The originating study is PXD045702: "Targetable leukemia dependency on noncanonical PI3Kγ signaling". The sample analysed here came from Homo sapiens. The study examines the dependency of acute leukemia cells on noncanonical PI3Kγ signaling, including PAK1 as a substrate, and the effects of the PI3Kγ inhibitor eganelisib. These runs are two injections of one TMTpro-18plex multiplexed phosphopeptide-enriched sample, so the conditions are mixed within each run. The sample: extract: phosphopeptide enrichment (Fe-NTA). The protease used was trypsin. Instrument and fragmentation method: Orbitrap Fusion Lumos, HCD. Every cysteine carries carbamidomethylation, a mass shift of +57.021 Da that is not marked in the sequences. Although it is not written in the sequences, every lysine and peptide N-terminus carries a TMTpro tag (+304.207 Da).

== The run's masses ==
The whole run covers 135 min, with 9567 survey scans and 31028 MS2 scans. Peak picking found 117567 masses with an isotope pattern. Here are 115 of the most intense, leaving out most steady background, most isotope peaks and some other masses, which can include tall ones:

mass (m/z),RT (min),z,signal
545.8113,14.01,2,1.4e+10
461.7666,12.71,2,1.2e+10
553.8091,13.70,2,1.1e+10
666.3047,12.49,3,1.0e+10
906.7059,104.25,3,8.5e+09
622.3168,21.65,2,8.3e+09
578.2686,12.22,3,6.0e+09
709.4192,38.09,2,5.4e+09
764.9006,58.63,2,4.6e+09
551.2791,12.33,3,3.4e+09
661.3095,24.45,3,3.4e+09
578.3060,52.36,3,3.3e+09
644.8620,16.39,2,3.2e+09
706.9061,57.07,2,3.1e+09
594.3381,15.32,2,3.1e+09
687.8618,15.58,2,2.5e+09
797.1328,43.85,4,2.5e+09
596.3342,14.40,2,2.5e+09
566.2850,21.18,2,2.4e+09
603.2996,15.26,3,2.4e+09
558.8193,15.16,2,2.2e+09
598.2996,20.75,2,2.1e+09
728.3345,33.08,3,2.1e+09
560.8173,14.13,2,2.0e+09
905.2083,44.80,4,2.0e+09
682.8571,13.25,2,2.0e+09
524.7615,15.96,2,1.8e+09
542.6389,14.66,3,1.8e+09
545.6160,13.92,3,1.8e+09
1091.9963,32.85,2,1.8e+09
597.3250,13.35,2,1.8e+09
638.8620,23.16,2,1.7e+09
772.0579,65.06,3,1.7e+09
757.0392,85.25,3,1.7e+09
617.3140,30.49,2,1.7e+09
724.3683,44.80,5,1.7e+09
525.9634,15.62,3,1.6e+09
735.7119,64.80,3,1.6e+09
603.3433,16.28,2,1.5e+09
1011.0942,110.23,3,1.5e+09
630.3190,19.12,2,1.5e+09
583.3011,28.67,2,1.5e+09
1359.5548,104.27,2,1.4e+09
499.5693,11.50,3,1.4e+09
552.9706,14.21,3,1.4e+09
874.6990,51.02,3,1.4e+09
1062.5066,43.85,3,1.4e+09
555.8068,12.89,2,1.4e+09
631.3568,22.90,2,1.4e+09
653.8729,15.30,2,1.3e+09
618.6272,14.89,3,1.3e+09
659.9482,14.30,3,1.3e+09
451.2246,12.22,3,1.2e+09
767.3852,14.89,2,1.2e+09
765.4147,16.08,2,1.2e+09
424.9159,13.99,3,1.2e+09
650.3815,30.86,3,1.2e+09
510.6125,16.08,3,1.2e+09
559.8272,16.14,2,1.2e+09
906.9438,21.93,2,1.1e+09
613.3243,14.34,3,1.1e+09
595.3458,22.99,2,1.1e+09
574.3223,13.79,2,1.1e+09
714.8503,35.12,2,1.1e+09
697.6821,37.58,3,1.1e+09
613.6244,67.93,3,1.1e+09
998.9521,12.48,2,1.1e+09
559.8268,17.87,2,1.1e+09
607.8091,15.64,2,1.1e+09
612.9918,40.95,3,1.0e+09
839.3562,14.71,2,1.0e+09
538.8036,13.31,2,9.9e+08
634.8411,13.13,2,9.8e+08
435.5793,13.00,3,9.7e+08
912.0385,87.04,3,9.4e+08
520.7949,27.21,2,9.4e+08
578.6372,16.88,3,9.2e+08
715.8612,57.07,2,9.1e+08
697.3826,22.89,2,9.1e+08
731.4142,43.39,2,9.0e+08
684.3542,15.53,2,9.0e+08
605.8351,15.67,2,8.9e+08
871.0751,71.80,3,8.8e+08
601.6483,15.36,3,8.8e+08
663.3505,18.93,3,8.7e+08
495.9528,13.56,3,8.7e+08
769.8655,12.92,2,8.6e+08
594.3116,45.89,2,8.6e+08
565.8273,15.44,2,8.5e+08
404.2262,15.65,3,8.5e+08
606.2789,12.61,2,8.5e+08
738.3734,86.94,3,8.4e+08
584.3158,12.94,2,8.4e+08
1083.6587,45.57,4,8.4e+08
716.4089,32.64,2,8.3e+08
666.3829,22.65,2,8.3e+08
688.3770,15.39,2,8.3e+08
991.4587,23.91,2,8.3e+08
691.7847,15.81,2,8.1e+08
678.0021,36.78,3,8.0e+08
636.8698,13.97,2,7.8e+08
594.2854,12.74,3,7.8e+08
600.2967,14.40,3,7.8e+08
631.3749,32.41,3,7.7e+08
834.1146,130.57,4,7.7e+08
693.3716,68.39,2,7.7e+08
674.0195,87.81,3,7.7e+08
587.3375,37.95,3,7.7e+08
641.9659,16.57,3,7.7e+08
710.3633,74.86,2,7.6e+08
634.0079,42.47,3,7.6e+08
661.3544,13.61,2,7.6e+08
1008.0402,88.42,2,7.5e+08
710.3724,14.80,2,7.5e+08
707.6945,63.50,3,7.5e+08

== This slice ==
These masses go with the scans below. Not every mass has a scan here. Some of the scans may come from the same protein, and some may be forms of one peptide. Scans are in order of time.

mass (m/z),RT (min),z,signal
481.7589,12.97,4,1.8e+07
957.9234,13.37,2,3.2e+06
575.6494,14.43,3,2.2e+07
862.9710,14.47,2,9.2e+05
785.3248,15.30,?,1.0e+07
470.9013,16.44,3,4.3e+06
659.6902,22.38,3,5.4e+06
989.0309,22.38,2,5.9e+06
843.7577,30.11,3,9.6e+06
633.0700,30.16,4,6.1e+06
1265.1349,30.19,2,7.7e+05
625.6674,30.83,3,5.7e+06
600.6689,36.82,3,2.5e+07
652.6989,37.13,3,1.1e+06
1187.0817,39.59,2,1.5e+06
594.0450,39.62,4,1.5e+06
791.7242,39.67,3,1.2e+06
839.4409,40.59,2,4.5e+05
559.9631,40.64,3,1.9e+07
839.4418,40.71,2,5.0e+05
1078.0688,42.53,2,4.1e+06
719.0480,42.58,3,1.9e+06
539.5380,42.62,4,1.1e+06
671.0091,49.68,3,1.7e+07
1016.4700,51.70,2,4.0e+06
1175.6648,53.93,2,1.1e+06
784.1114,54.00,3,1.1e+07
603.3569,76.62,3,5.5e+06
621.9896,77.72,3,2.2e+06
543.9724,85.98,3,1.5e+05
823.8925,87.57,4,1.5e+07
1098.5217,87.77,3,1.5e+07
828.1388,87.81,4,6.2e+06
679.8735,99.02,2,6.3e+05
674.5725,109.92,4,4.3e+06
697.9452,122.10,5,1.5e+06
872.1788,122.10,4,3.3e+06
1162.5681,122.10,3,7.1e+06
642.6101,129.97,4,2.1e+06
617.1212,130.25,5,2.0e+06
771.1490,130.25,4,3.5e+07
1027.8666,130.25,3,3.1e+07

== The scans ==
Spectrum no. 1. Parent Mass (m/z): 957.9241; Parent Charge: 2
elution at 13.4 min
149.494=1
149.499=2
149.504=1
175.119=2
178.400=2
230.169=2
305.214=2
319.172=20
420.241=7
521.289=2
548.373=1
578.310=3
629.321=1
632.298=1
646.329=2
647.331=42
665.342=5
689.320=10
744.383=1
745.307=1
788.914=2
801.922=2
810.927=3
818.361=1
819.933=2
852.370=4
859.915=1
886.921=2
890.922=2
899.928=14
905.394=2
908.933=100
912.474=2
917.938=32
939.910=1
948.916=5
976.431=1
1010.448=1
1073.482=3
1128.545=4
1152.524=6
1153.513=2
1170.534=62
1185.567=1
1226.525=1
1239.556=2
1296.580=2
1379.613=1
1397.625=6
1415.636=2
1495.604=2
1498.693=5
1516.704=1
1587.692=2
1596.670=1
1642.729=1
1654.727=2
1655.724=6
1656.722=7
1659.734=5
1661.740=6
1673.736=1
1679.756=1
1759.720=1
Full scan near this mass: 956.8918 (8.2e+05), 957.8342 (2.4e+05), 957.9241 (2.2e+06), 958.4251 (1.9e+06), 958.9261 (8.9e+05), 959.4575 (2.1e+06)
Call: DTGS[Phospho]PPASEGPTDGSR
Est. probability: 99%
From: KICSTOR complex protein ITFG2 (ITFG2, Q969R8)
Annotated peaks: 175.119 = y1, 305.214 = intact tag, 319.172 = y3, 420.241 = b1, 521.289 = b2, 578.310 = b3, 632.298 = y6, 647.331 = b4-H3PO4, 689.320 = y7, 744.383 = b5-H3PO4, 745.307 = b4, 818.361 = y8, 905.394 = y9, 908.933 = prec-H3PO4++, 912.474 = b7-H3PO4, 948.916 = prec-H2O++, 976.431 = y10, 1010.448 = b7, 1073.482 = y11, 1128.545 = b9-H3PO4, 1152.524 = y12-H2O, 1153.513 = y12-NH3, 1170.534 = y12, 1185.567 = b10-H3PO4, 1226.525 = b9, 1239.556 = y13-H3PO4, 1296.580 = y14-H3PO4, 1397.625 = y15-H3PO4, 1495.604 = y15, 1498.693 = b13-H3PO4, 1596.670 = b13

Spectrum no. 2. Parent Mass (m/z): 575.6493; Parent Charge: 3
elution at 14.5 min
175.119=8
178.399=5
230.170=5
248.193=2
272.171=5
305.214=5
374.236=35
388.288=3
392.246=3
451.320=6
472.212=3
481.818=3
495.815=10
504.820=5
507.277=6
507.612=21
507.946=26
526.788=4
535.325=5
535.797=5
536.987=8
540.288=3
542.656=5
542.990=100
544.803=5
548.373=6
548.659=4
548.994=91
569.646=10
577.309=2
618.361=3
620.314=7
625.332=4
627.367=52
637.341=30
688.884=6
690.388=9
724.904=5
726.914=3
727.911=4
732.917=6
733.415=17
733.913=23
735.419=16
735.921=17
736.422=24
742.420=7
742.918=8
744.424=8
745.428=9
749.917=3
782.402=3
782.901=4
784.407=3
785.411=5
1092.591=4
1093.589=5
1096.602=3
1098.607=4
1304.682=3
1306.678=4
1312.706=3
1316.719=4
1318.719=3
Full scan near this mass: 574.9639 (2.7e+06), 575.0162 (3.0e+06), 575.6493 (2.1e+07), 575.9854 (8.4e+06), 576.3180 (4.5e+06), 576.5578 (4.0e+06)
Call: S[Phospho]PSKPPGPNR
Est. probability: 95%
From: Ras-responsive element-binding protein 1 (RREB1, Q92766)
Annotated peaks: 175.119 = y1, 305.214 = intact tag, 472.212 = b1, 495.815 = b4-H3PO4++, 535.325 = y7++, 535.797 = b4-H2O++, 540.288 = y5, 542.990 = prec-H3PO4+++, 544.803 = b4++, 569.646 = prec-H2O+++, 618.361 = y9-H2O++, 620.314 = y6-NH3, 627.367 = y9++, 637.341 = y6

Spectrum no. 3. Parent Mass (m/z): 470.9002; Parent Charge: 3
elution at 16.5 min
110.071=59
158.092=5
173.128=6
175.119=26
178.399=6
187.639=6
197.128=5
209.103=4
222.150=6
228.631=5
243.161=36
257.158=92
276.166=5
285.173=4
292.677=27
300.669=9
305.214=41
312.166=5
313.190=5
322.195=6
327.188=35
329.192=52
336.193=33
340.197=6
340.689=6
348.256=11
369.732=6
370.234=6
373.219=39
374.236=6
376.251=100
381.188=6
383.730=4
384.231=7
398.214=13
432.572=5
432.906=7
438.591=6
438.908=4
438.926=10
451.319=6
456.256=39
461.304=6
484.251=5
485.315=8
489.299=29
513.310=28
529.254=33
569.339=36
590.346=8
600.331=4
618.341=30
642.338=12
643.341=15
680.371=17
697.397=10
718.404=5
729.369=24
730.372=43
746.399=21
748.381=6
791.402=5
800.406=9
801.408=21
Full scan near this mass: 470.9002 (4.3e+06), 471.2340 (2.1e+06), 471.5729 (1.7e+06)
Call: AHASLMS[Phospho]PGR
Est. probability: 99%
From: Protein NPAT (NPAT, Q14207)
Annotated peaks: 110.071 = imm(H), 158.092 = y1-NH3, 175.119 = y1, 209.103 = int HA, 257.158 = b2++, 292.677 = b3++, 305.214 = intact tag, 312.166 = y3-NH3, 327.188 = b4-H2O++, 329.192 = y3, 336.193 = b4++, 348.256 = a1, 376.251 = b1, 383.730 = b5-H2O++, 398.214 = y4-H3PO4, 485.315 = a2, 513.310 = b2, 529.254 = y5-H3PO4, 642.338 = y6-H3PO4, 729.369 = y7-H3PO4, 800.406 = y8-H3PO4

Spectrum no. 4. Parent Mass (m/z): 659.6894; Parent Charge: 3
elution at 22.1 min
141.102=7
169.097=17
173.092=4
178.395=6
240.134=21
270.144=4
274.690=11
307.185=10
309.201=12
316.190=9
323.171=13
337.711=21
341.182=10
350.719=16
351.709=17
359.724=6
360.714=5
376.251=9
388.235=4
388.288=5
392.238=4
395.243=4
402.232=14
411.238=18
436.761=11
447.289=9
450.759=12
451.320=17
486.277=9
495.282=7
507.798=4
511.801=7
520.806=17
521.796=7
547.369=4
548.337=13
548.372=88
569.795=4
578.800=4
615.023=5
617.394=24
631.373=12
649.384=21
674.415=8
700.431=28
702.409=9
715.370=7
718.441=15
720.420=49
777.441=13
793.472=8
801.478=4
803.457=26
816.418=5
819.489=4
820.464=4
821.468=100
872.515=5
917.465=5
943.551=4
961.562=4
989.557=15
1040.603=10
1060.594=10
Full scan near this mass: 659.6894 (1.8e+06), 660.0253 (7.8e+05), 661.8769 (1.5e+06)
Call: AATTATPAATTS[Phospho]PK
Est. probability: 99%
From: Ras-responsive element-binding protein 1 (RREB1, Q92766)
Annotated peaks: 141.102 = int PA-CO, 169.097 = int PA, 173.092 = int AT, 240.134 = int PAA, 270.144 = int ATP, 274.690 = y2++, 309.201 = y3-H3PO4++, 341.182 = int ATPA, 359.724 = y4-H3PO4++, 376.251 = b1, 447.289 = b2, 451.320 = y1, 548.337 = b3, 548.372 = y2, 569.795 = y8-H2O++, 578.800 = y8++, 617.394 = y3-H3PO4, 631.373 = b4-H2O, 649.384 = b4, 702.409 = b5-H2O, 715.370 = y3, 718.441 = y4-H3PO4, 720.420 = b5, 793.472 = a6, 803.457 = b6-H2O, 816.418 = y4, 819.489 = y5-H3PO4, 821.468 = b6, 917.465 = y5, 961.562 = y7-H3PO4, 989.557 = b8, 1060.594 = b9

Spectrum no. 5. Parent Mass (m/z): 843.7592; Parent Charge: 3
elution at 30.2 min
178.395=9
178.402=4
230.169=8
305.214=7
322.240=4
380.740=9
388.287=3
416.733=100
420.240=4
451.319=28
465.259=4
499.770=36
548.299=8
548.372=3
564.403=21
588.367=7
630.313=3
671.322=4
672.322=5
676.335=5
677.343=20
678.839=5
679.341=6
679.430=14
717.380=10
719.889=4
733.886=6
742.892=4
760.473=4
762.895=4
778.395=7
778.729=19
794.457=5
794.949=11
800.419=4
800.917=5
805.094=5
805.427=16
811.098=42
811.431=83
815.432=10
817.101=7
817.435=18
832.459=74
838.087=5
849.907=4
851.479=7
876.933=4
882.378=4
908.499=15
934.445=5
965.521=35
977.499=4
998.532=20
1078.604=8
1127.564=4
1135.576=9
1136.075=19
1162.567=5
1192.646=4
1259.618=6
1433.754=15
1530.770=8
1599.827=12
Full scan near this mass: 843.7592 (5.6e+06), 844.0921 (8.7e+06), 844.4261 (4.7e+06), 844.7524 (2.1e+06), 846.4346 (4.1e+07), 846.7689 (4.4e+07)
Call: RQQDPS[Phospho]PGSNLGGGDDLK
Est. probability: 99%
From: Isoform 2 of Core-binding factor subunit beta (CBFB, Q13951-2)
Annotated peaks: 305.214 = intact tag, 416.733 = b4++, 451.319 = y1, 465.259 = b5++, 499.770 = b6-H3PO4++, 548.299 = b7-H3PO4++, 564.403 = y2, 677.343 = b10-H3PO4++, 679.430 = y3, 717.380 = y12++, 733.886 = b11-H3PO4++, 794.457 = y4, 800.419 = y14-H3PO4++, 800.917 = y14-H3PO4++ M+1, 811.098 = prec-H3PO4+++, 811.431 = prec-H3PO4+++ M+1, 815.432 = b4-NH3, 832.459 = b4, 838.087 = prec-NH3+++, 851.479 = y5, 876.933 = b15-H3PO4++, 908.499 = y6, 934.445 = b16-H3PO4++, 965.521 = y7, 998.532 = b6-H3PO4, 1078.604 = y8, 1192.646 = y9, 1433.754 = y12, 1599.827 = y14-H3PO4

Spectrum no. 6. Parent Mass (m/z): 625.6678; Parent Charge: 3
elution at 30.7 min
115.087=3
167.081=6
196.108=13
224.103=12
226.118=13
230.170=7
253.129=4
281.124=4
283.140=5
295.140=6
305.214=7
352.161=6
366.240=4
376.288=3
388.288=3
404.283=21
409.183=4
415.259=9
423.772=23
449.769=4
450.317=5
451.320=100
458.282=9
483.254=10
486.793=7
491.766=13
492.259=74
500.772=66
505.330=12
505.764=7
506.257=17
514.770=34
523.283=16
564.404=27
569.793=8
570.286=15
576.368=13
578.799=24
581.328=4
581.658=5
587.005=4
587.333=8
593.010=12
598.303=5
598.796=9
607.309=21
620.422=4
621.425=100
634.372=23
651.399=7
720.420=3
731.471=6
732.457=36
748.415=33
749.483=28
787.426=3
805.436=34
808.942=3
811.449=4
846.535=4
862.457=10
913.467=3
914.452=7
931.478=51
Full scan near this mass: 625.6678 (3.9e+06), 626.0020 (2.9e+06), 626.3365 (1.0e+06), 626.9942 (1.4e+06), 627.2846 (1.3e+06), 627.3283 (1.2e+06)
Call: VTENGGS[Phospho]PQGIK
Est. probability: 99%
From: Ras-responsive element-binding protein 1 (RREB1, Q92766)
Annotated peaks: 226.118 = int PQ, 283.140 = int PQG, 305.214 = intact tag, 376.288 = a1, 404.283 = b1, 415.259 = y5-NH3++, 423.772 = y5++, 451.320 = y1, 458.282 = y6-H3PO4++, 486.793 = y7-H3PO4++, 505.330 = b2, 564.404 = y2, 593.010 = prec-H3PO4+++, 621.425 = y3, 634.372 = b3, 720.420 = a4, 731.471 = y4-H2O, 732.457 = y4-NH3, 748.415 = b4, 749.483 = y4, 787.426 = b5-H2O, 805.436 = b5, 846.535 = y5, 862.457 = b6, 931.478 = b7-H3PO4

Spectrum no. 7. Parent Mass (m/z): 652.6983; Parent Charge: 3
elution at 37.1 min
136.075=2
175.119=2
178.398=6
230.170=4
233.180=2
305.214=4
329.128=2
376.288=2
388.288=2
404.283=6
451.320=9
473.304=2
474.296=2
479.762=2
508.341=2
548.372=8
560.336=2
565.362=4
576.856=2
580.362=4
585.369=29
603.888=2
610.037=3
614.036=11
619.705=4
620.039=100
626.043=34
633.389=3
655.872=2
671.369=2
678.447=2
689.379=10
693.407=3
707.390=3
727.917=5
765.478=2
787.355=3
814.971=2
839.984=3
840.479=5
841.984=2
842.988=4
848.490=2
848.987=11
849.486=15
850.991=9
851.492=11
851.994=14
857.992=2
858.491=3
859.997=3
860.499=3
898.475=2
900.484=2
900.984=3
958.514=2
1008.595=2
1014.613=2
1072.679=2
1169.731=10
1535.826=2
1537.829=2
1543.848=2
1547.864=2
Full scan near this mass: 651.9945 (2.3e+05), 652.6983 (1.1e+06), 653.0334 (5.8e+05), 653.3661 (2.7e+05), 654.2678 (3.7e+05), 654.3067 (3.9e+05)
Call: VS[Phospho]SEPPASIRPK
Est. probability: 90%
Not ruled out: VSS[Phospho]EPPASIRPK (5%)
Same sequence; the site is what is uncertain.
From: Ski oncogene (SKI, P12755)
Annotated peaks for the leading candidate: 305.214 = intact tag, 376.288 = a1, 404.283 = b1, 451.320 = y1, 473.304 = b2-H3PO4, 548.372 = y2, 560.336 = b3-H3PO4, 576.856 = y8-NH3++, 585.369 = y8++, 620.039 = prec-H3PO4+++, 655.872 = b10-H3PO4++, 689.379 = b4-H3PO4, 693.407 = y10++, 727.917 = y11-H3PO4++, 787.355 = b4, 1072.679 = y7, 1169.731 = y8

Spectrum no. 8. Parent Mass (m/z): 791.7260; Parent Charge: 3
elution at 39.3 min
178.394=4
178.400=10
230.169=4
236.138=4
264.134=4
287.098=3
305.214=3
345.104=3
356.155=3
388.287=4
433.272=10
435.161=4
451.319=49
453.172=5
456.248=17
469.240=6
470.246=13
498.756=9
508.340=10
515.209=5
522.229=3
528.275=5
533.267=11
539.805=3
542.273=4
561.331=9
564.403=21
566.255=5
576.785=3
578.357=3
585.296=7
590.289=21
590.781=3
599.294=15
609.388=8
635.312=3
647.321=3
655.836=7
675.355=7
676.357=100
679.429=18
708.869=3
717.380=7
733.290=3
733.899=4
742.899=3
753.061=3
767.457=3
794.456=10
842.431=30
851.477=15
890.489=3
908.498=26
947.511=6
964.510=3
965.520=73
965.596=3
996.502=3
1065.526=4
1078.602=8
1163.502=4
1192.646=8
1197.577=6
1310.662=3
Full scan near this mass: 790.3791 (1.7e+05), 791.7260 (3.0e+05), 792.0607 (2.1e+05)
Against scan 5, this peptide measures about 156.10 Da lighter. Shared peaks include scan 5's y3, y4, y5, y6, y7, y8, y9 and y12++. Shifted by that mass: that scan's b4 to 676.357 (b3 here).
Call: QQDPS[Phospho]PGSNLGGGDDLK
Est. probability: 99%
From: Isoform 2 of Core-binding factor subunit beta (CBFB, Q13951-2)
Annotated peaks: 287.098 = int GGGD, 305.214 = intact tag, 345.104 = int GGDD, 356.155 = int PGSN, 433.272 = b1, 451.319 = y1, 469.240 = int PGSNL, 539.805 = y8++, 561.331 = b2, 564.403 = y2, 676.357 = b3, 679.429 = y3, 708.869 = y12-NH3++, 717.380 = y12++, 794.456 = y4, 842.431 = b5-H3PO4, 851.477 = y5, 890.489 = y6-H2O, 908.498 = y6, 947.511 = y7-H2O, 965.520 = y7, 996.502 = b7-H3PO4, 1078.602 = y8, 1163.502 = b8-H2O, 1192.646 = y9, 1197.577 = b9-H3PO4, 1310.662 = b10-H3PO4

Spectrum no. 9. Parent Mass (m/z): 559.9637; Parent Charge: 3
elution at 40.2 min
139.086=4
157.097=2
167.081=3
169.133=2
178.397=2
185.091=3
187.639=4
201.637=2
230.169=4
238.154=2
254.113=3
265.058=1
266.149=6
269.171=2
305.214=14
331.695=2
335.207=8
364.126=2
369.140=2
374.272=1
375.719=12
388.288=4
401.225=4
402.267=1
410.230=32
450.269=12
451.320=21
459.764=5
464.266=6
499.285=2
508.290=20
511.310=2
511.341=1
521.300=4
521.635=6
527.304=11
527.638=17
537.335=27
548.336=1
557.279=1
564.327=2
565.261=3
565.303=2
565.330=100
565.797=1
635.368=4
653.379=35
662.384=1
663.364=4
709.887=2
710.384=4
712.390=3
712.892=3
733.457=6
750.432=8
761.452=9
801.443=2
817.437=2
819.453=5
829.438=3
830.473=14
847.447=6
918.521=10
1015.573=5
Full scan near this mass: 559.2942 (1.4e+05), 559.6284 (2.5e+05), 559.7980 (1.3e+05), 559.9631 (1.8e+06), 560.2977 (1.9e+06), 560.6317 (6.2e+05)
Call: PYPVS[Phospho]PSDK
Est. probability: 99%
From: Isoleucine--tRNA ligase, cytoplasmic (IARS1, P41252)
Annotated peaks: 157.097 = int PS-CO, 167.081 = int PS-H2O, 185.091 = int PS, 265.058 = int S[Phospho]P, 305.214 = intact tag, 364.126 = int PVS[Phospho], 374.272 = a1, 375.719 = y4++, 402.267 = b1, 410.230 = y5-H3PO4++, 451.320 = y1, 459.764 = y6-H3PO4++, 508.290 = y7-H3PO4++, 527.304 = prec-H3PO4+++, 527.638 = prec-H3PO4+++ M+1, 537.335 = a2, 548.336 = y2-H2O, 557.279 = y7++, 565.330 = b2, 635.368 = y3-H2O, 653.379 = y3, 662.384 = b3, 733.457 = a4, 750.432 = y4, 761.452 = b4, 819.453 = y5-H3PO4, 830.473 = b5-H3PO4, 918.521 = y6-H3PO4, 1015.573 = y7-H3PO4

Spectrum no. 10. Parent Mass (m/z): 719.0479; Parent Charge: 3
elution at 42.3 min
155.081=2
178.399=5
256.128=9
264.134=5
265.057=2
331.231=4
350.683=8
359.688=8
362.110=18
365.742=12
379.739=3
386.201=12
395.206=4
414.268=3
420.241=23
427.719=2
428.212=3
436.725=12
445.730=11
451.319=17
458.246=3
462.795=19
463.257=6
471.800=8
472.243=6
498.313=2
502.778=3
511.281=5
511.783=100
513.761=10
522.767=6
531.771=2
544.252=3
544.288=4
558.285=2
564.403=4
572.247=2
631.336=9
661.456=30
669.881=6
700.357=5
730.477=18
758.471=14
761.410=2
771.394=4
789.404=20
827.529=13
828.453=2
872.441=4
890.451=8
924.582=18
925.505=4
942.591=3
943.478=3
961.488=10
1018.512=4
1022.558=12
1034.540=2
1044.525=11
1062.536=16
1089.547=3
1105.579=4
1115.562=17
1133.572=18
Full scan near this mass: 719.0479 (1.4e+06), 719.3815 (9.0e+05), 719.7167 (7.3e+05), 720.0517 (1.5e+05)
Call: DPNSATATAPPS[Phospho]PLK
Est. probability: 99%
From: Ras-responsive element-binding protein 1 (RREB1, Q92766)
Annotated peaks: 265.057 = int PS[Phospho], 331.231 = y3++, 362.110 = int PPS[Phospho], 365.742 = y4-H3PO4++, 414.268 = y5-H3PO4++, 420.241 = b1, 451.319 = y1, 462.795 = y6-H3PO4++, 463.257 = y5++, 498.313 = y7-H3PO4++, 502.778 = y6-H2O++, 511.783 = y6++, 564.403 = y2, 572.247 = int PPS[Phospho]PL, 631.336 = b3, 661.456 = y3, 700.357 = b4-H2O, 730.477 = y4-H3PO4, 761.410 = a5, 771.394 = b5-H2O, 789.404 = b5, 827.529 = y5-H3PO4, 828.453 = y4, 872.441 = b6-H2O, 890.451 = b6, 924.582 = y6-H3PO4, 925.505 = y5, 943.478 = b7-H2O, 961.488 = b7, 1022.558 = y6, 1034.540 = a8, 1044.525 = b8-H2O, 1062.536 = b8, 1105.579 = a9, 1115.562 = b9-H2O, 1133.572 = b9

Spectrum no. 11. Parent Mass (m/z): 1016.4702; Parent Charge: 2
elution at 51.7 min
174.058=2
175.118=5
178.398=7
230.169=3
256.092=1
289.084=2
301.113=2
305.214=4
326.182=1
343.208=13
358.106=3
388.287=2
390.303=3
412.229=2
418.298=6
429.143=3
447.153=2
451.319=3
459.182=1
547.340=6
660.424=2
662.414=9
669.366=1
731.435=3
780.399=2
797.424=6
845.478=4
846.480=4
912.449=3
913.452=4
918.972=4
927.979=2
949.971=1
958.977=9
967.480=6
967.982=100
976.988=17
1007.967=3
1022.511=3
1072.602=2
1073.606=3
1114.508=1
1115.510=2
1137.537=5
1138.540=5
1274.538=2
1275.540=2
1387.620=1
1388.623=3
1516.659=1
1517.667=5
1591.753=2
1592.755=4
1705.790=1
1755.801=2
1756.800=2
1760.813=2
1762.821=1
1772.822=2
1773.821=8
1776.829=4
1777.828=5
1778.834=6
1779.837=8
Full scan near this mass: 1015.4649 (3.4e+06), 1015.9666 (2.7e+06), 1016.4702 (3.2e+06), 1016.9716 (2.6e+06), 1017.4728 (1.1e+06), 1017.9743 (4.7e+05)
Call: LELCSDDQGSLS[Phospho]PAR
Est. probability: 95%
From: Nuclear factor of activated T-cells, cytoplasmic 3 (NFATC3, Q12968)
Annotated peaks: 175.118 = y1, 301.113 = int DQG, 305.214 = intact tag, 326.182 = y3-NH3, 343.208 = y3, 390.303 = a1, 412.229 = y4-H3PO4, 418.298 = b1, 547.340 = b2, 660.424 = b3, 669.366 = y7-H3PO4, 797.424 = y8-H3PO4, 912.449 = y9-H3PO4, 913.452 = y9-H3PO4 M+1, 967.480 = prec-H3PO4++, 1022.511 = b6, 1114.508 = y11-H3PO4, 1115.510 = y11-H3PO4 M+1, 1137.537 = b7, 1138.540 = b7 M+1, 1274.538 = y12-H3PO4, 1275.540 = y12-H3PO4 M+1, 1387.620 = y13-H3PO4, 1516.659 = y14-H3PO4, 1591.753 = b12-H3PO4

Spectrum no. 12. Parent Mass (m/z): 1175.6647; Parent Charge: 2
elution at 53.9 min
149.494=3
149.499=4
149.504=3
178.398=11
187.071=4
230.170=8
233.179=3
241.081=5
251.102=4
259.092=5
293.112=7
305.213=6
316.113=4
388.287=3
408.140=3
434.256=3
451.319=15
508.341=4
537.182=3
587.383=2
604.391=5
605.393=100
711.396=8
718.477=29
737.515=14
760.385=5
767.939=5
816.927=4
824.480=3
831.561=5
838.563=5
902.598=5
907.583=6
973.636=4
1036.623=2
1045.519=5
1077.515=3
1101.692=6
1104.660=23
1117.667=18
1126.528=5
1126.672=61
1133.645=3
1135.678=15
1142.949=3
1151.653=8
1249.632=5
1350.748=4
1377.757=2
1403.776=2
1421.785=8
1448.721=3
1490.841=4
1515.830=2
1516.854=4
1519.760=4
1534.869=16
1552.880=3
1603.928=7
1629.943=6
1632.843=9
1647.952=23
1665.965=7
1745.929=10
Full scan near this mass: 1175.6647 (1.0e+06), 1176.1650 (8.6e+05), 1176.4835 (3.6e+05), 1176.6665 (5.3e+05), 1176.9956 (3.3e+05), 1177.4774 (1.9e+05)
Call: KTS[Phospho]EDQAAILPGK
Est. probability: 98%
From: Nuclear factor of activated T-cells, cytoplasmic 3 (NFATC3, Q12968)
Annotated peaks: 305.213 = intact tag, 451.319 = y1, 508.341 = y2, 587.383 = y3-H2O, 605.393 = y3, 711.396 = b8-H3PO4++, 718.477 = y4, 737.515 = b1, 760.385 = b8++, 767.939 = b9-H3PO4++, 816.927 = b9++, 824.480 = b10-H3PO4++, 831.561 = y5, 838.563 = b2, 902.598 = y6, 907.583 = b3-H3PO4, 973.636 = y7, 1036.623 = b4-H3PO4, 1101.692 = y8, 1126.672 = prec-H3PO4++, 1151.653 = b5-H3PO4, 1249.632 = b5, 1350.748 = b7-H3PO4, 1421.785 = b8-H3PO4, 1448.721 = b7, 1515.830 = y12-H3PO4, 1519.760 = b8, 1534.869 = b9-H3PO4, 1632.843 = b9, 1647.952 = b10-H3PO4, 1745.929 = b10

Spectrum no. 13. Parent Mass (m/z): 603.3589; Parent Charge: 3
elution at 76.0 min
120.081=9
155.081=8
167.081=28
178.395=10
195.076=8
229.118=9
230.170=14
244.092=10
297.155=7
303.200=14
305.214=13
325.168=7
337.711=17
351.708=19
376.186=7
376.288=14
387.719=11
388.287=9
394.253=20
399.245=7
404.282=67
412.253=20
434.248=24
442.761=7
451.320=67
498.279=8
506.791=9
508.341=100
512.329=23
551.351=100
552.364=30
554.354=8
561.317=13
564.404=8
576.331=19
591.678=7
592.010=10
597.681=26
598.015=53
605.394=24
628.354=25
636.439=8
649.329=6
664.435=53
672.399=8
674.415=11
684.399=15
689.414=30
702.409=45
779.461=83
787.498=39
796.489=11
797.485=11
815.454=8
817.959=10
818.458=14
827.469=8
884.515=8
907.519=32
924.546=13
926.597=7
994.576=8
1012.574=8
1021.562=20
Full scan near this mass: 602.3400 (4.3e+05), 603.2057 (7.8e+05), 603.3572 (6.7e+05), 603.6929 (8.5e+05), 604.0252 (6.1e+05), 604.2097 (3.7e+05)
Call: VFIDQNLS[Dehydrated]PGK
Est. probability: 90%
From: Transcription factor Dp-1 (TFDP1, Q14186)
Annotated peaks: 120.081 = imm(F), 155.081 = int PG, 167.081 = int S[Dehydrated]P, 229.118 = int ID, 244.092 = int DQ, 297.155 = int NLS[Dehydrated], 303.200 = y3++, 305.214 = intact tag, 337.711 = y4++, 376.186 = int FID, 376.288 = a1, 394.253 = y5++, 404.282 = b1, 442.761 = y6-NH3++, 451.320 = y1, 506.791 = y7-NH3++, 508.341 = y2, 551.351 = b2, 597.681 = prec-NH3+++, 598.015 = prec-NH3+++ M+1, 605.394 = y3, 636.439 = a3, 664.435 = b3, 674.415 = y4, 779.461 = b4, 787.498 = y5, 884.515 = y6-NH3, 907.519 = b5, 1012.574 = y7-NH3, 1021.562 = b6

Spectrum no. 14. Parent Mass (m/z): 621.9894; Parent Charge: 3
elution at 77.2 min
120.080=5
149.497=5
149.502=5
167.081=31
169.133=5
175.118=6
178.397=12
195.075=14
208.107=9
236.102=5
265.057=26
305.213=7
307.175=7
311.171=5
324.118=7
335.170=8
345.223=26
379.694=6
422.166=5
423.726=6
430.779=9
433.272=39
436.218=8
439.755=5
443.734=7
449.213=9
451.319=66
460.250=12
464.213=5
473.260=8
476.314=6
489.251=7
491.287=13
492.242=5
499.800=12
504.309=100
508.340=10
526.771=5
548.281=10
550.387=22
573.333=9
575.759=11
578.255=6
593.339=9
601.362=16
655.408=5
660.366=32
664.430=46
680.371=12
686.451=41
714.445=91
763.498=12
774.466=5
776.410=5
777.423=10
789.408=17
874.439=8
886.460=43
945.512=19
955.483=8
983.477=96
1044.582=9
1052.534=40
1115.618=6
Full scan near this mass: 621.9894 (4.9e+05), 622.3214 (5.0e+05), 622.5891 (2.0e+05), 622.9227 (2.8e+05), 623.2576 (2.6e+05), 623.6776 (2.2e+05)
Call: QAPLPS[Phospho]PESLDLGR
Est. probability: 99%
From: Nuclear factor of activated T-cells, cytoplasmic 3 (NFATC3, Q12968)
Annotated peaks: 175.118 = y1, 265.057 = int PS[Phospho], 305.213 = intact tag, 345.223 = y3, 433.272 = b1, 443.734 = y8++, 460.250 = y4, 476.314 = a2, 504.309 = b2, 526.771 = y10-H3PO4++, 573.333 = y5, 575.759 = y10++, 601.362 = b3, 660.366 = y6, 686.451 = a4, 714.445 = b4, 789.408 = y7, 886.460 = y8, 955.483 = y9-H3PO4, 1052.534 = y10-H3PO4

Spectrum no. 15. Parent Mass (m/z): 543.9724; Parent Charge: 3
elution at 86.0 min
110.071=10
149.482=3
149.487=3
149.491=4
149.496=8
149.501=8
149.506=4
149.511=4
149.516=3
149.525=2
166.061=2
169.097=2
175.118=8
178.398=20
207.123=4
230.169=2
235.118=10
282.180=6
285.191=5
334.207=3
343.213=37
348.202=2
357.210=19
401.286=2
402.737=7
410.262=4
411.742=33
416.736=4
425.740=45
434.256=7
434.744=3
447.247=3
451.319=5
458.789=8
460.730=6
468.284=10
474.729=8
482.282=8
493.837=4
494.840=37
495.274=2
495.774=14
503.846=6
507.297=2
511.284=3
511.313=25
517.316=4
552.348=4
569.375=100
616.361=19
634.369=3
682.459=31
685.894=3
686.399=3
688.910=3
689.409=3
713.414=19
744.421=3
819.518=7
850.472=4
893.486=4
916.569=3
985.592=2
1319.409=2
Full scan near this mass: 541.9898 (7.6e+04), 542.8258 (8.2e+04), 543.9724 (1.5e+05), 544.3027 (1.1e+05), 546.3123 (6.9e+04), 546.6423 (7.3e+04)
Call: ELS[Phospho]PHLPALIR
Est. probability: 99%
From: Ski oncogene (SKI, P12755)
Annotated peaks: 110.071 = imm(H), 169.097 = int PA, 175.118 = y1, 207.123 = int PH-CO, 235.118 = int PH, 282.180 = int LPA, 285.191 = y5++, 348.202 = int PHL, 401.286 = y3, 410.262 = y7++, 425.740 = b5-H3PO4++, 434.256 = b1, 458.789 = y8++, 474.729 = b5++, 482.282 = b6-H3PO4++, 511.313 = prec-H3PO4+++, 552.348 = y5-NH3, 569.375 = y5, 616.361 = b3-H3PO4, 682.459 = y6, 713.414 = b4-H3PO4, 819.518 = y7, 850.472 = b5-H3PO4, 916.569 = y8, 985.592 = y9-H3PO4

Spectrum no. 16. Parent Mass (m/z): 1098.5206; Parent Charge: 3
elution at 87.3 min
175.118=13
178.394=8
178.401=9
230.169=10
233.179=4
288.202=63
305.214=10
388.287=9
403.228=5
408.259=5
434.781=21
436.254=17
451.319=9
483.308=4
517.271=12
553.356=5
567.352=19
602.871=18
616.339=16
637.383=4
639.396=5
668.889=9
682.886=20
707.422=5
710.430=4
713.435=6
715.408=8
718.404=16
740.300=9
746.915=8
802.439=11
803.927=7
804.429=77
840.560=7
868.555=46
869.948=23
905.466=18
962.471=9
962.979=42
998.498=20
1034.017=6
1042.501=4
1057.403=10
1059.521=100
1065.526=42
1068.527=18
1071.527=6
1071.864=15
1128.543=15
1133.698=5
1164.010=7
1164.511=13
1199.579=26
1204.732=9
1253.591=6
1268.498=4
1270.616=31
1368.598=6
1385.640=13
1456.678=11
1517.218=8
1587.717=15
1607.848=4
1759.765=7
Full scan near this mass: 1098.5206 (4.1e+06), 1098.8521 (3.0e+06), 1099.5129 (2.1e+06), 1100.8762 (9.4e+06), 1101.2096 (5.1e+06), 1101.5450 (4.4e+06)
Call: MKPPAACAGDMADAAS[Phospho]PCSVVNDLR isolated at M+1
Est. probability: 99%
From: Thimet oligopeptidase (THOP1, P52888)
Annotated peaks: 175.118 = y1, 288.202 = y2, 305.214 = intact tag, 403.228 = y3, 408.259 = a1, 434.781 = b2++, 436.254 = b1, 483.308 = b3++, 517.271 = y4, 567.352 = b5++, 602.871 = b6++, 616.339 = y5, 682.886 = b7++, 715.408 = y6, 718.404 = b8++, 746.915 = b9++, 802.439 = y7, 804.429 = b10++, 840.560 = a2, 868.555 = b2, 869.948 = b11++, 905.466 = b12++, 962.471 = y8, 962.979 = b13++, 998.498 = b14++, 1034.017 = b15++, 1042.501 = y9-NH3, 1059.521 = y9, 1065.526 = prec-H3PO4+++, 1068.527 = b16-H3PO4++, 1128.543 = y10-H3PO4, 1133.698 = b5, 1164.010 = y23-H3PO4++, 1164.511 = y23-H3PO4++ M+1, 1199.579 = y11-H3PO4, 1204.732 = b6, 1270.616 = y12-H3PO4, 1368.598 = y12, 1385.640 = y13-H3PO4, 1456.678 = y14-H3PO4, 1587.717 = y15-H3PO4, 1607.848 = b10, 1759.765 = y17-H3PO4

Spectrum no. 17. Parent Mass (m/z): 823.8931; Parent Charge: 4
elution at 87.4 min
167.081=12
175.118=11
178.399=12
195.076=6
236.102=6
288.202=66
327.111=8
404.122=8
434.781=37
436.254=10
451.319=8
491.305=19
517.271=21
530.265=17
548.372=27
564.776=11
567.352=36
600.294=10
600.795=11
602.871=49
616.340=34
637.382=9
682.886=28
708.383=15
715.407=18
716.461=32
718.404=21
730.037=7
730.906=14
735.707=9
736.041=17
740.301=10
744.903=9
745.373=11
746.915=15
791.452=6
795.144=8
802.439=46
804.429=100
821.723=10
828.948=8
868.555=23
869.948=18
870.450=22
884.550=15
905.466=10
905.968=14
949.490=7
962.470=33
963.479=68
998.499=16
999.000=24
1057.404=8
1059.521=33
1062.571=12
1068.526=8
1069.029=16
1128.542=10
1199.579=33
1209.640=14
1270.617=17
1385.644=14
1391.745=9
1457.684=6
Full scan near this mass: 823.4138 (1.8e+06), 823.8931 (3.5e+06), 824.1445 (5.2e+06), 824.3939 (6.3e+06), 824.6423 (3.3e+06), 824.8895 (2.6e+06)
Call: MKPPAACAGDMADAAS[Phospho]PCSVVNDLR
Est. probability: 99%
From: Thimet oligopeptidase (THOP1, P52888)
Annotated peaks: 175.118 = y1, 288.202 = y2, 404.122 = int CAGD, 434.781 = b2++, 436.254 = b1, 517.271 = y4, 530.265 = y9++, 564.776 = y10-H3PO4++, 567.352 = b5++, 600.294 = y11-H3PO4++, 600.795 = y11-H3PO4++ M+1, 602.871 = b6++, 616.340 = y5, 682.886 = b7++, 715.407 = y6, 718.404 = b8++, 746.915 = b9++, 802.439 = y7, 804.429 = b10++, 868.555 = b2, 869.948 = b11++, 870.450 = b11++ M+1, 905.466 = b12++, 905.968 = b12++ M+1, 962.470 = y8, 998.499 = b14++, 999.000 = b14++ M+1, 1059.521 = y9, 1068.526 = b16-H3PO4++, 1069.029 = b16-H3PO4++ M+1, 1128.542 = y10-H3PO4, 1199.579 = y11-H3PO4, 1270.617 = y12-H3PO4, 1385.644 = y13-H3PO4

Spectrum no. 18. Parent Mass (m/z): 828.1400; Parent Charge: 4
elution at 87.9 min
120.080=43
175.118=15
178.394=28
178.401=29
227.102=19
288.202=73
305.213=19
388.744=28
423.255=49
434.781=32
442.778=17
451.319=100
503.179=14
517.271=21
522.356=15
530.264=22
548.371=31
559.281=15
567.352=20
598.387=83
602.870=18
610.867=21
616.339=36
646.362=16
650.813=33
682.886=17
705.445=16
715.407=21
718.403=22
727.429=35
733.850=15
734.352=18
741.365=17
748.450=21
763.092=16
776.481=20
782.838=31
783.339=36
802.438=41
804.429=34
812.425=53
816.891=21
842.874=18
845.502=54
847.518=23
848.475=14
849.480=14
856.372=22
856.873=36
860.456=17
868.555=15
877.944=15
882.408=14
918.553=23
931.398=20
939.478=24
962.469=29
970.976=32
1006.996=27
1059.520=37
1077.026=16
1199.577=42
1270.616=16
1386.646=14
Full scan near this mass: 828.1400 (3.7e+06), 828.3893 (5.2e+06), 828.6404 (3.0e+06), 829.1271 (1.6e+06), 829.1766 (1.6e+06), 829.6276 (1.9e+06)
Call: MKPPAACAGDM[Oxidation]ADAAS[Phospho]PCSVVNDLR isolated at M+1
Est. probability: 99%
From: Thimet oligopeptidase (THOP1, P52888)
Annotated peaks: 175.118 = y1, 288.202 = y2, 305.213 = intact tag, 434.781 = b2++, 517.271 = y4, 530.264 = y9++, 567.352 = b5++, 602.870 = b6++, 616.339 = y5, 682.886 = b7++, 715.407 = y6, 718.403 = b8++, 802.438 = y7, 804.429 = b10++, 868.555 = b2, 877.944 = b11++, 962.469 = y8, 970.976 = b13++, 1059.520 = y9, 1199.577 = y11-H3PO4, 1270.616 = y12-H3PO4

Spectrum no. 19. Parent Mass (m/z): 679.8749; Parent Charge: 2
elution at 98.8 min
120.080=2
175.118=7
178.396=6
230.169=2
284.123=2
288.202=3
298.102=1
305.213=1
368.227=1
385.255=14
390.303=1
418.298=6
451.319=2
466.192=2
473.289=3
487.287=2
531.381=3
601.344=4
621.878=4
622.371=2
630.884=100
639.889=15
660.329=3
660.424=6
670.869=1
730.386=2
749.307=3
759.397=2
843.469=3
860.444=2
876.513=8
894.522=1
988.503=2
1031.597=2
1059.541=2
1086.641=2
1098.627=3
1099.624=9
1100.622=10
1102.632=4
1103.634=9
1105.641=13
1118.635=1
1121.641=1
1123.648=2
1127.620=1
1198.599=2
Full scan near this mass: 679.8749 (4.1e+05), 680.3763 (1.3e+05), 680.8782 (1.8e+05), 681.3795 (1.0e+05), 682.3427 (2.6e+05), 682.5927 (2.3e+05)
Call: LIEFS[Phospho]PLR
Est. probability: 99%
From: N-acetylgalactosamine kinase (GALK2, Q01415)
Annotated peaks: 120.080 = imm(F), 175.118 = y1, 288.202 = y2, 305.213 = intact tag, 368.227 = y3-NH3, 385.255 = y3, 390.303 = a1, 418.298 = b1, 531.381 = b2, 601.344 = y5-H3PO4, 630.884 = prec-H3PO4++, 660.424 = b3, 670.869 = prec-H2O++, 730.386 = y6-H3PO4, 843.469 = y7-H3PO4, 876.513 = b5-H3PO4, 1086.641 = b7-H3PO4

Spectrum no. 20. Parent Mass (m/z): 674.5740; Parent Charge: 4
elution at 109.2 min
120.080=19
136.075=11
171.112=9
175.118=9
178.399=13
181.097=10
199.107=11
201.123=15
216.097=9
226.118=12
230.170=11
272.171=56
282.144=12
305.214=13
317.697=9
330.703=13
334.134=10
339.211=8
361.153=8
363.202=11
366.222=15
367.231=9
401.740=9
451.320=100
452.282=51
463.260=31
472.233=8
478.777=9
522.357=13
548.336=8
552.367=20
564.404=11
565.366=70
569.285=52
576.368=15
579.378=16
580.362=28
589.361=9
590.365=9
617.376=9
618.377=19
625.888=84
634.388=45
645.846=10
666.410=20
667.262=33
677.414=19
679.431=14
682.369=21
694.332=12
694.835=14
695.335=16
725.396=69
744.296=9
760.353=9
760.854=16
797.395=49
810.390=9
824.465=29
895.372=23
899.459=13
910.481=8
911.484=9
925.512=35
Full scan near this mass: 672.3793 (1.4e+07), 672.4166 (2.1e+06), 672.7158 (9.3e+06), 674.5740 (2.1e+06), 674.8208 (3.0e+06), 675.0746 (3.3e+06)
Call: FICVTPTTCSNTIDLPMS[Phospho]PR isolated at M+1
Est. probability: 98%
From: Signal transducer and activator of transcription 3 (STAT3, P40763)
Annotated peaks: 120.080 = imm(F), 171.112 = int TP-CO, 175.118 = y1, 181.097 = int TP-H2O, 199.107 = int TP, 201.123 = int VT, 216.097 = int NT, 272.171 = y2, 305.214 = intact tag, 334.134 = y5++, 361.153 = int CVT, 452.282 = b1, 472.233 = y4-H3PO4, 565.366 = b2, 569.285 = y5-H3PO4, 667.262 = y5, 682.369 = y6-H3PO4, 725.396 = b3, 797.395 = y7-H3PO4, 824.465 = b4, 895.372 = y7, 910.481 = y8-H3PO4, 911.484 = y8-H3PO4 M+1, 925.512 = b5

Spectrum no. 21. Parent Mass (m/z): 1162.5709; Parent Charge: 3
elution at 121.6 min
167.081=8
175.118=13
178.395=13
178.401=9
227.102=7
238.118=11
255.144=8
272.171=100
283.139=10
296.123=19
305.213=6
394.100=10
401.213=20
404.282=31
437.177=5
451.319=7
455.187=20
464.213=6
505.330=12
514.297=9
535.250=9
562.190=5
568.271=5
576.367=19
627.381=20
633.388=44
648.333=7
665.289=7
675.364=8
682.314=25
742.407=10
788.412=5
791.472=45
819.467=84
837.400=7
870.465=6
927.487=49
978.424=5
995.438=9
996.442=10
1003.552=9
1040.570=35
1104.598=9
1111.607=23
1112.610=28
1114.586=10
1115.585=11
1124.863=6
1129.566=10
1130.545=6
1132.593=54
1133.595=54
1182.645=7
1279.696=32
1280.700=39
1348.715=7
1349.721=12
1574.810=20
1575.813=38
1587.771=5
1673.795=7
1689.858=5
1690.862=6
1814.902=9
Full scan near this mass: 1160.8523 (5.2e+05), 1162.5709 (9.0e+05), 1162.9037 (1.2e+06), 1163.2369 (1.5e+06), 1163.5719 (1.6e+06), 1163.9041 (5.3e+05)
Call: VTAGWPSEPGQGDLNPES[Phospho]PAALGQDLLEPR
Est. probability: 99%
From: Ras-responsive element-binding protein 1 (RREB1, Q92766)
Annotated peaks: 175.118 = y1, 227.102 = int EP, 255.144 = y2-NH3, 272.171 = y2, 283.139 = int PGQ, 305.213 = intact tag, 394.100 = int PES[Phospho], 401.213 = y3, 404.282 = b1, 455.187 = int PGQGD, 505.330 = b2, 514.297 = y4, 562.190 = int PES[Phospho]PA, 568.271 = int PGQGDL, 576.367 = b3, 627.381 = y5, 633.388 = b4, 742.407 = y6, 791.472 = a5, 819.467 = b5, 870.465 = y7, 927.487 = y8, 1003.552 = b7, 1040.570 = y9, 1104.598 = a8, 1111.607 = y10, 1112.610 = y10 M+1, 1114.586 = b8-H2O, 1115.585 = b8-H2O M+1, 1132.593 = b8, 1133.595 = b8 M+1, 1182.645 = y11, 1279.696 = y12, 1280.700 = y12 M+1, 1348.715 = y13-H3PO4, 1574.810 = y15-H3PO4

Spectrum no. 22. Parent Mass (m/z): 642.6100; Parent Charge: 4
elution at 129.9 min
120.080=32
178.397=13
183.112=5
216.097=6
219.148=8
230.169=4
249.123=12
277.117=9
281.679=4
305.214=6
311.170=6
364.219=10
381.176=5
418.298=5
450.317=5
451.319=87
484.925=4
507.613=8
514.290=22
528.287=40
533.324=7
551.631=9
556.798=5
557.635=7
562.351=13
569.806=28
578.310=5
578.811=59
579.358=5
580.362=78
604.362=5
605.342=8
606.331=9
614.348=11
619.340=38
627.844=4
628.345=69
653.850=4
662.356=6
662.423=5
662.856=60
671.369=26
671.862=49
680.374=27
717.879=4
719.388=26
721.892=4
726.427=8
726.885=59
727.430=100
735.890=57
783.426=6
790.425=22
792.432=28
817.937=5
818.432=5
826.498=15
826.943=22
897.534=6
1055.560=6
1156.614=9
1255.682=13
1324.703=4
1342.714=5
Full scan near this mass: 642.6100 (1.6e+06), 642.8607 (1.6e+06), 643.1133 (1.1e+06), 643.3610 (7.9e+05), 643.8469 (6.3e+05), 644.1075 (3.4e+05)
Call: LDADAVS[Dehydrated]PTVSQLSAVFEK
Est. probability: 75%
Not ruled out: LDADAVSPT[Dehydrated]VSQLSAVFEK (10%)
Same sequence; the site is what is uncertain.
From: Neurabin-2 (PPP1R9B, Q96SB3)
Annotated peaks for the leading candidate: 120.080 = imm(F), 281.679 = y2-H2O++, 305.214 = intact tag, 364.219 = y3++, 418.298 = b1, 451.319 = y1, 533.324 = b2, 562.351 = y2-H2O, 580.362 = y2, 604.362 = b3, 719.388 = b4, 727.430 = y3, 790.425 = b5, 826.498 = y4, 897.534 = y5, 1055.560 = b8, 1156.614 = b9, 1255.682 = b10, 1324.703 = b11-H2O, 1342.714 = b11

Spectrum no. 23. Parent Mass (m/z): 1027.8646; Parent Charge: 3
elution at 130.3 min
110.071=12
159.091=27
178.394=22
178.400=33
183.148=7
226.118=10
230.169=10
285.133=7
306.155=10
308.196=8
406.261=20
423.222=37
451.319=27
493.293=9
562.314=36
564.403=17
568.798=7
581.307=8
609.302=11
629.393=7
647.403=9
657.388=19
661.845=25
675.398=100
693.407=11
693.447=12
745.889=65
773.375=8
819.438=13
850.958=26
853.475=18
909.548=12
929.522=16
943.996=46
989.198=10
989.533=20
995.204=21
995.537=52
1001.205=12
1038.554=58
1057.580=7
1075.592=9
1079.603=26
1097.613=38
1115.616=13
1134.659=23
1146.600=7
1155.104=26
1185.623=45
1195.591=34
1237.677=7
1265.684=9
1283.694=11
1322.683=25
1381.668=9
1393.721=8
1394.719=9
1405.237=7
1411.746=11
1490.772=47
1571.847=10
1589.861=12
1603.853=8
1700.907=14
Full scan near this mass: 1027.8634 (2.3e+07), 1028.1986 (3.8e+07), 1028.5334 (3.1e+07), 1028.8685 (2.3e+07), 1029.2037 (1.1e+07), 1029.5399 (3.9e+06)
Call: TSS[Phospho]LPPLDWPLPAHFGQCELK
Est. probability: 95%
From: Nuclear factor of activated T-cells, cytoplasmic 3 (NFATC3, Q12968)
Annotated peaks: 110.071 = imm(H), 159.091 = imm(W), 285.133 = int HF, 306.155 = int PAH, 308.196 = int LPP, 406.261 = b1, 423.222 = int PPLD, 451.319 = y1, 493.293 = b2, 562.314 = b3-H3PO4, 564.403 = y2, 609.302 = int PPLDW, 661.845 = y8++, 675.398 = b4-H3PO4, 693.447 = y3, 745.889 = y10++, 773.375 = b4, 850.958 = y12++, 853.475 = y4, 943.996 = y13++, 995.204 = prec-H3PO4+++, 995.537 = prec-H3PO4+++ M+1, 1038.554 = y6, 1097.613 = b8-H3PO4, 1146.600 = y17-NH3++, 1155.104 = y17++, 1185.623 = y7, 1195.591 = b8, 1283.694 = b9-H3PO4, 1322.683 = y8, 1381.668 = b9, 1393.721 = y9, 1394.719 = y9 M+1, 1490.772 = y10, 1603.853 = y11, 1700.907 = y12

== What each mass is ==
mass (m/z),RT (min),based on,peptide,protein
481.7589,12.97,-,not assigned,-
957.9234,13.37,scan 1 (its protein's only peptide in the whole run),DTGS[Phospho]PPASEGPTDGSR,ITFG2 (rests on one peptide)
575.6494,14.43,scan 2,S[Phospho]PSKPPGPNR,RREB1
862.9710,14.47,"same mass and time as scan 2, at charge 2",S[Phospho]PSKPPGPNR,RREB1
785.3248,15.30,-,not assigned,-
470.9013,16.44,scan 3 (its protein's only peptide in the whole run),AHASLMS[Phospho]PGR,NPAT (rests on one peptide)
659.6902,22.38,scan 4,AATTATPAATTS[Phospho]PK,RREB1
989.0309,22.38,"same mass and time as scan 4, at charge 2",AATTATPAATTS[Phospho]PK,RREB1
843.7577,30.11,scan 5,RQQDPS[Phospho]PGSNLGGGDDLK,CBFB
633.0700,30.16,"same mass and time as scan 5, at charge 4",RQQDPS[Phospho]PGSNLGGGDDLK,CBFB
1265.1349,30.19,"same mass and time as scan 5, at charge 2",RQQDPS[Phospho]PGSNLGGGDDLK,CBFB
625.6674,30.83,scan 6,VTENGGS[Phospho]PQGIK,RREB1
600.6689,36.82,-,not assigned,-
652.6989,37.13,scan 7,VS[Phospho]SEPPASIRPK (site uncertain),SKI
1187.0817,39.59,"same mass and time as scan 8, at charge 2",QQDPS[Phospho]PGSNLGGGDDLK,CBFB
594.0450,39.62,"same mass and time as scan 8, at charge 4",QQDPS[Phospho]PGSNLGGGDDLK,CBFB
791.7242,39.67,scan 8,QQDPS[Phospho]PGSNLGGGDDLK,CBFB
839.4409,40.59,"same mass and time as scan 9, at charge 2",PYPVS[Phospho]PSDK,IARS1
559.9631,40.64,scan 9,PYPVS[Phospho]PSDK,IARS1
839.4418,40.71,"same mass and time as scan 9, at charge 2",PYPVS[Phospho]PSDK,IARS1
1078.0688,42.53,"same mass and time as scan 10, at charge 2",DPNSATATAPPS[Phospho]PLK,RREB1
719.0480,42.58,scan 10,DPNSATATAPPS[Phospho]PLK,RREB1
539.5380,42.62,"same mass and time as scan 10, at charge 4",DPNSATATAPPS[Phospho]PLK,RREB1
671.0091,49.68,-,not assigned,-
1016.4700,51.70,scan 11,LELCSDDQGSLS[Phospho]PAR,NFATC3
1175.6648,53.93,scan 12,KTS[Phospho]EDQAAILPGK,NFATC3
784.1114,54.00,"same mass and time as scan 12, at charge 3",KTS[Phospho]EDQAAILPGK,NFATC3
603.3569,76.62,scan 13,VFIDQNLS[Dehydrated]PGK,TFDP1
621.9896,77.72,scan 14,QAPLPS[Phospho]PESLDLGR,NFATC3
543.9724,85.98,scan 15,ELS[Phospho]PHLPALIR,SKI
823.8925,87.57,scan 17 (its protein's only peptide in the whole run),MKPPAACAGDMADAAS[Phospho]PCSVVNDLR,THOP1 (rests on one peptide)
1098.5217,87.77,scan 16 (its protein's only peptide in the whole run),MKPPAACAGDMADAAS[Phospho]PCSVVNDLR isolated at M+1,THOP1 (rests on one peptide)
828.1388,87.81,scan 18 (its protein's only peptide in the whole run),MKPPAACAGDM[Oxidation]ADAAS[Phospho]PCSVVNDLR isolated at M+1,THOP1 (rests on one peptide)
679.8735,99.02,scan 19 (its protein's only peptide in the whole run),LIEFS[Phospho]PLR,GALK2 (rests on one peptide)
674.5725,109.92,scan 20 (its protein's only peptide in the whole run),FICVTPTTCSNTIDLPMS[Phospho]PR isolated at M+1,STAT3 (rests on one peptide)
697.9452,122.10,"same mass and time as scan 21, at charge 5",VTAGWPSEPGQGDLNPES[Phospho]PAALGQDLLEPR,RREB1
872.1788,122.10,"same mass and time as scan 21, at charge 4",VTAGWPSEPGQGDLNPES[Phospho]PAALGQDLLEPR,RREB1
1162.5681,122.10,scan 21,VTAGWPSEPGQGDLNPES[Phospho]PAALGQDLLEPR,RREB1
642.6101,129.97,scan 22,LDADAVS[Dehydrated]PTVSQLSAVFEK (site uncertain),PPP1R9B
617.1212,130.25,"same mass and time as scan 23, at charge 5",TSS[Phospho]LPPLDWPLPAHFGQCELK,NFATC3
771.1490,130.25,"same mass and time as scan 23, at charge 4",TSS[Phospho]LPPLDWPLPAHFGQCELK,NFATC3
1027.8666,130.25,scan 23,TSS[Phospho]LPPLDWPLPAHFGQCELK,NFATC3

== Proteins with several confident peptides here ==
- Scans 2, 4, 6, 10 and 21: 5 peptides of Ras-responsive element-binding protein 1 (RREB1, Q92766). These scans cover residues 30-51, 150-164, 1111-1124 and 1636-1665 of its 1687 residues.
- Scans 5 and 8: 2 peptides of Isoform 2 of Core-binding factor subunit beta (CBFB, Q13951-2). These scans cover residues 168-185 of its 187 residues.
- Scans 7 and 15: 2 peptides of Ski oncogene (SKI, P12755). These scans cover residues 324-335 and 392-402 of its 728 residues.
- Scans 11, 12, 14 and 23: 4 peptides of Nuclear factor of activated T-cells, cytoplasmic 3 (NFATC3, Q12968). These scans cover residues 342-369, 414-434 and 1058-1071 of its 1075 residues.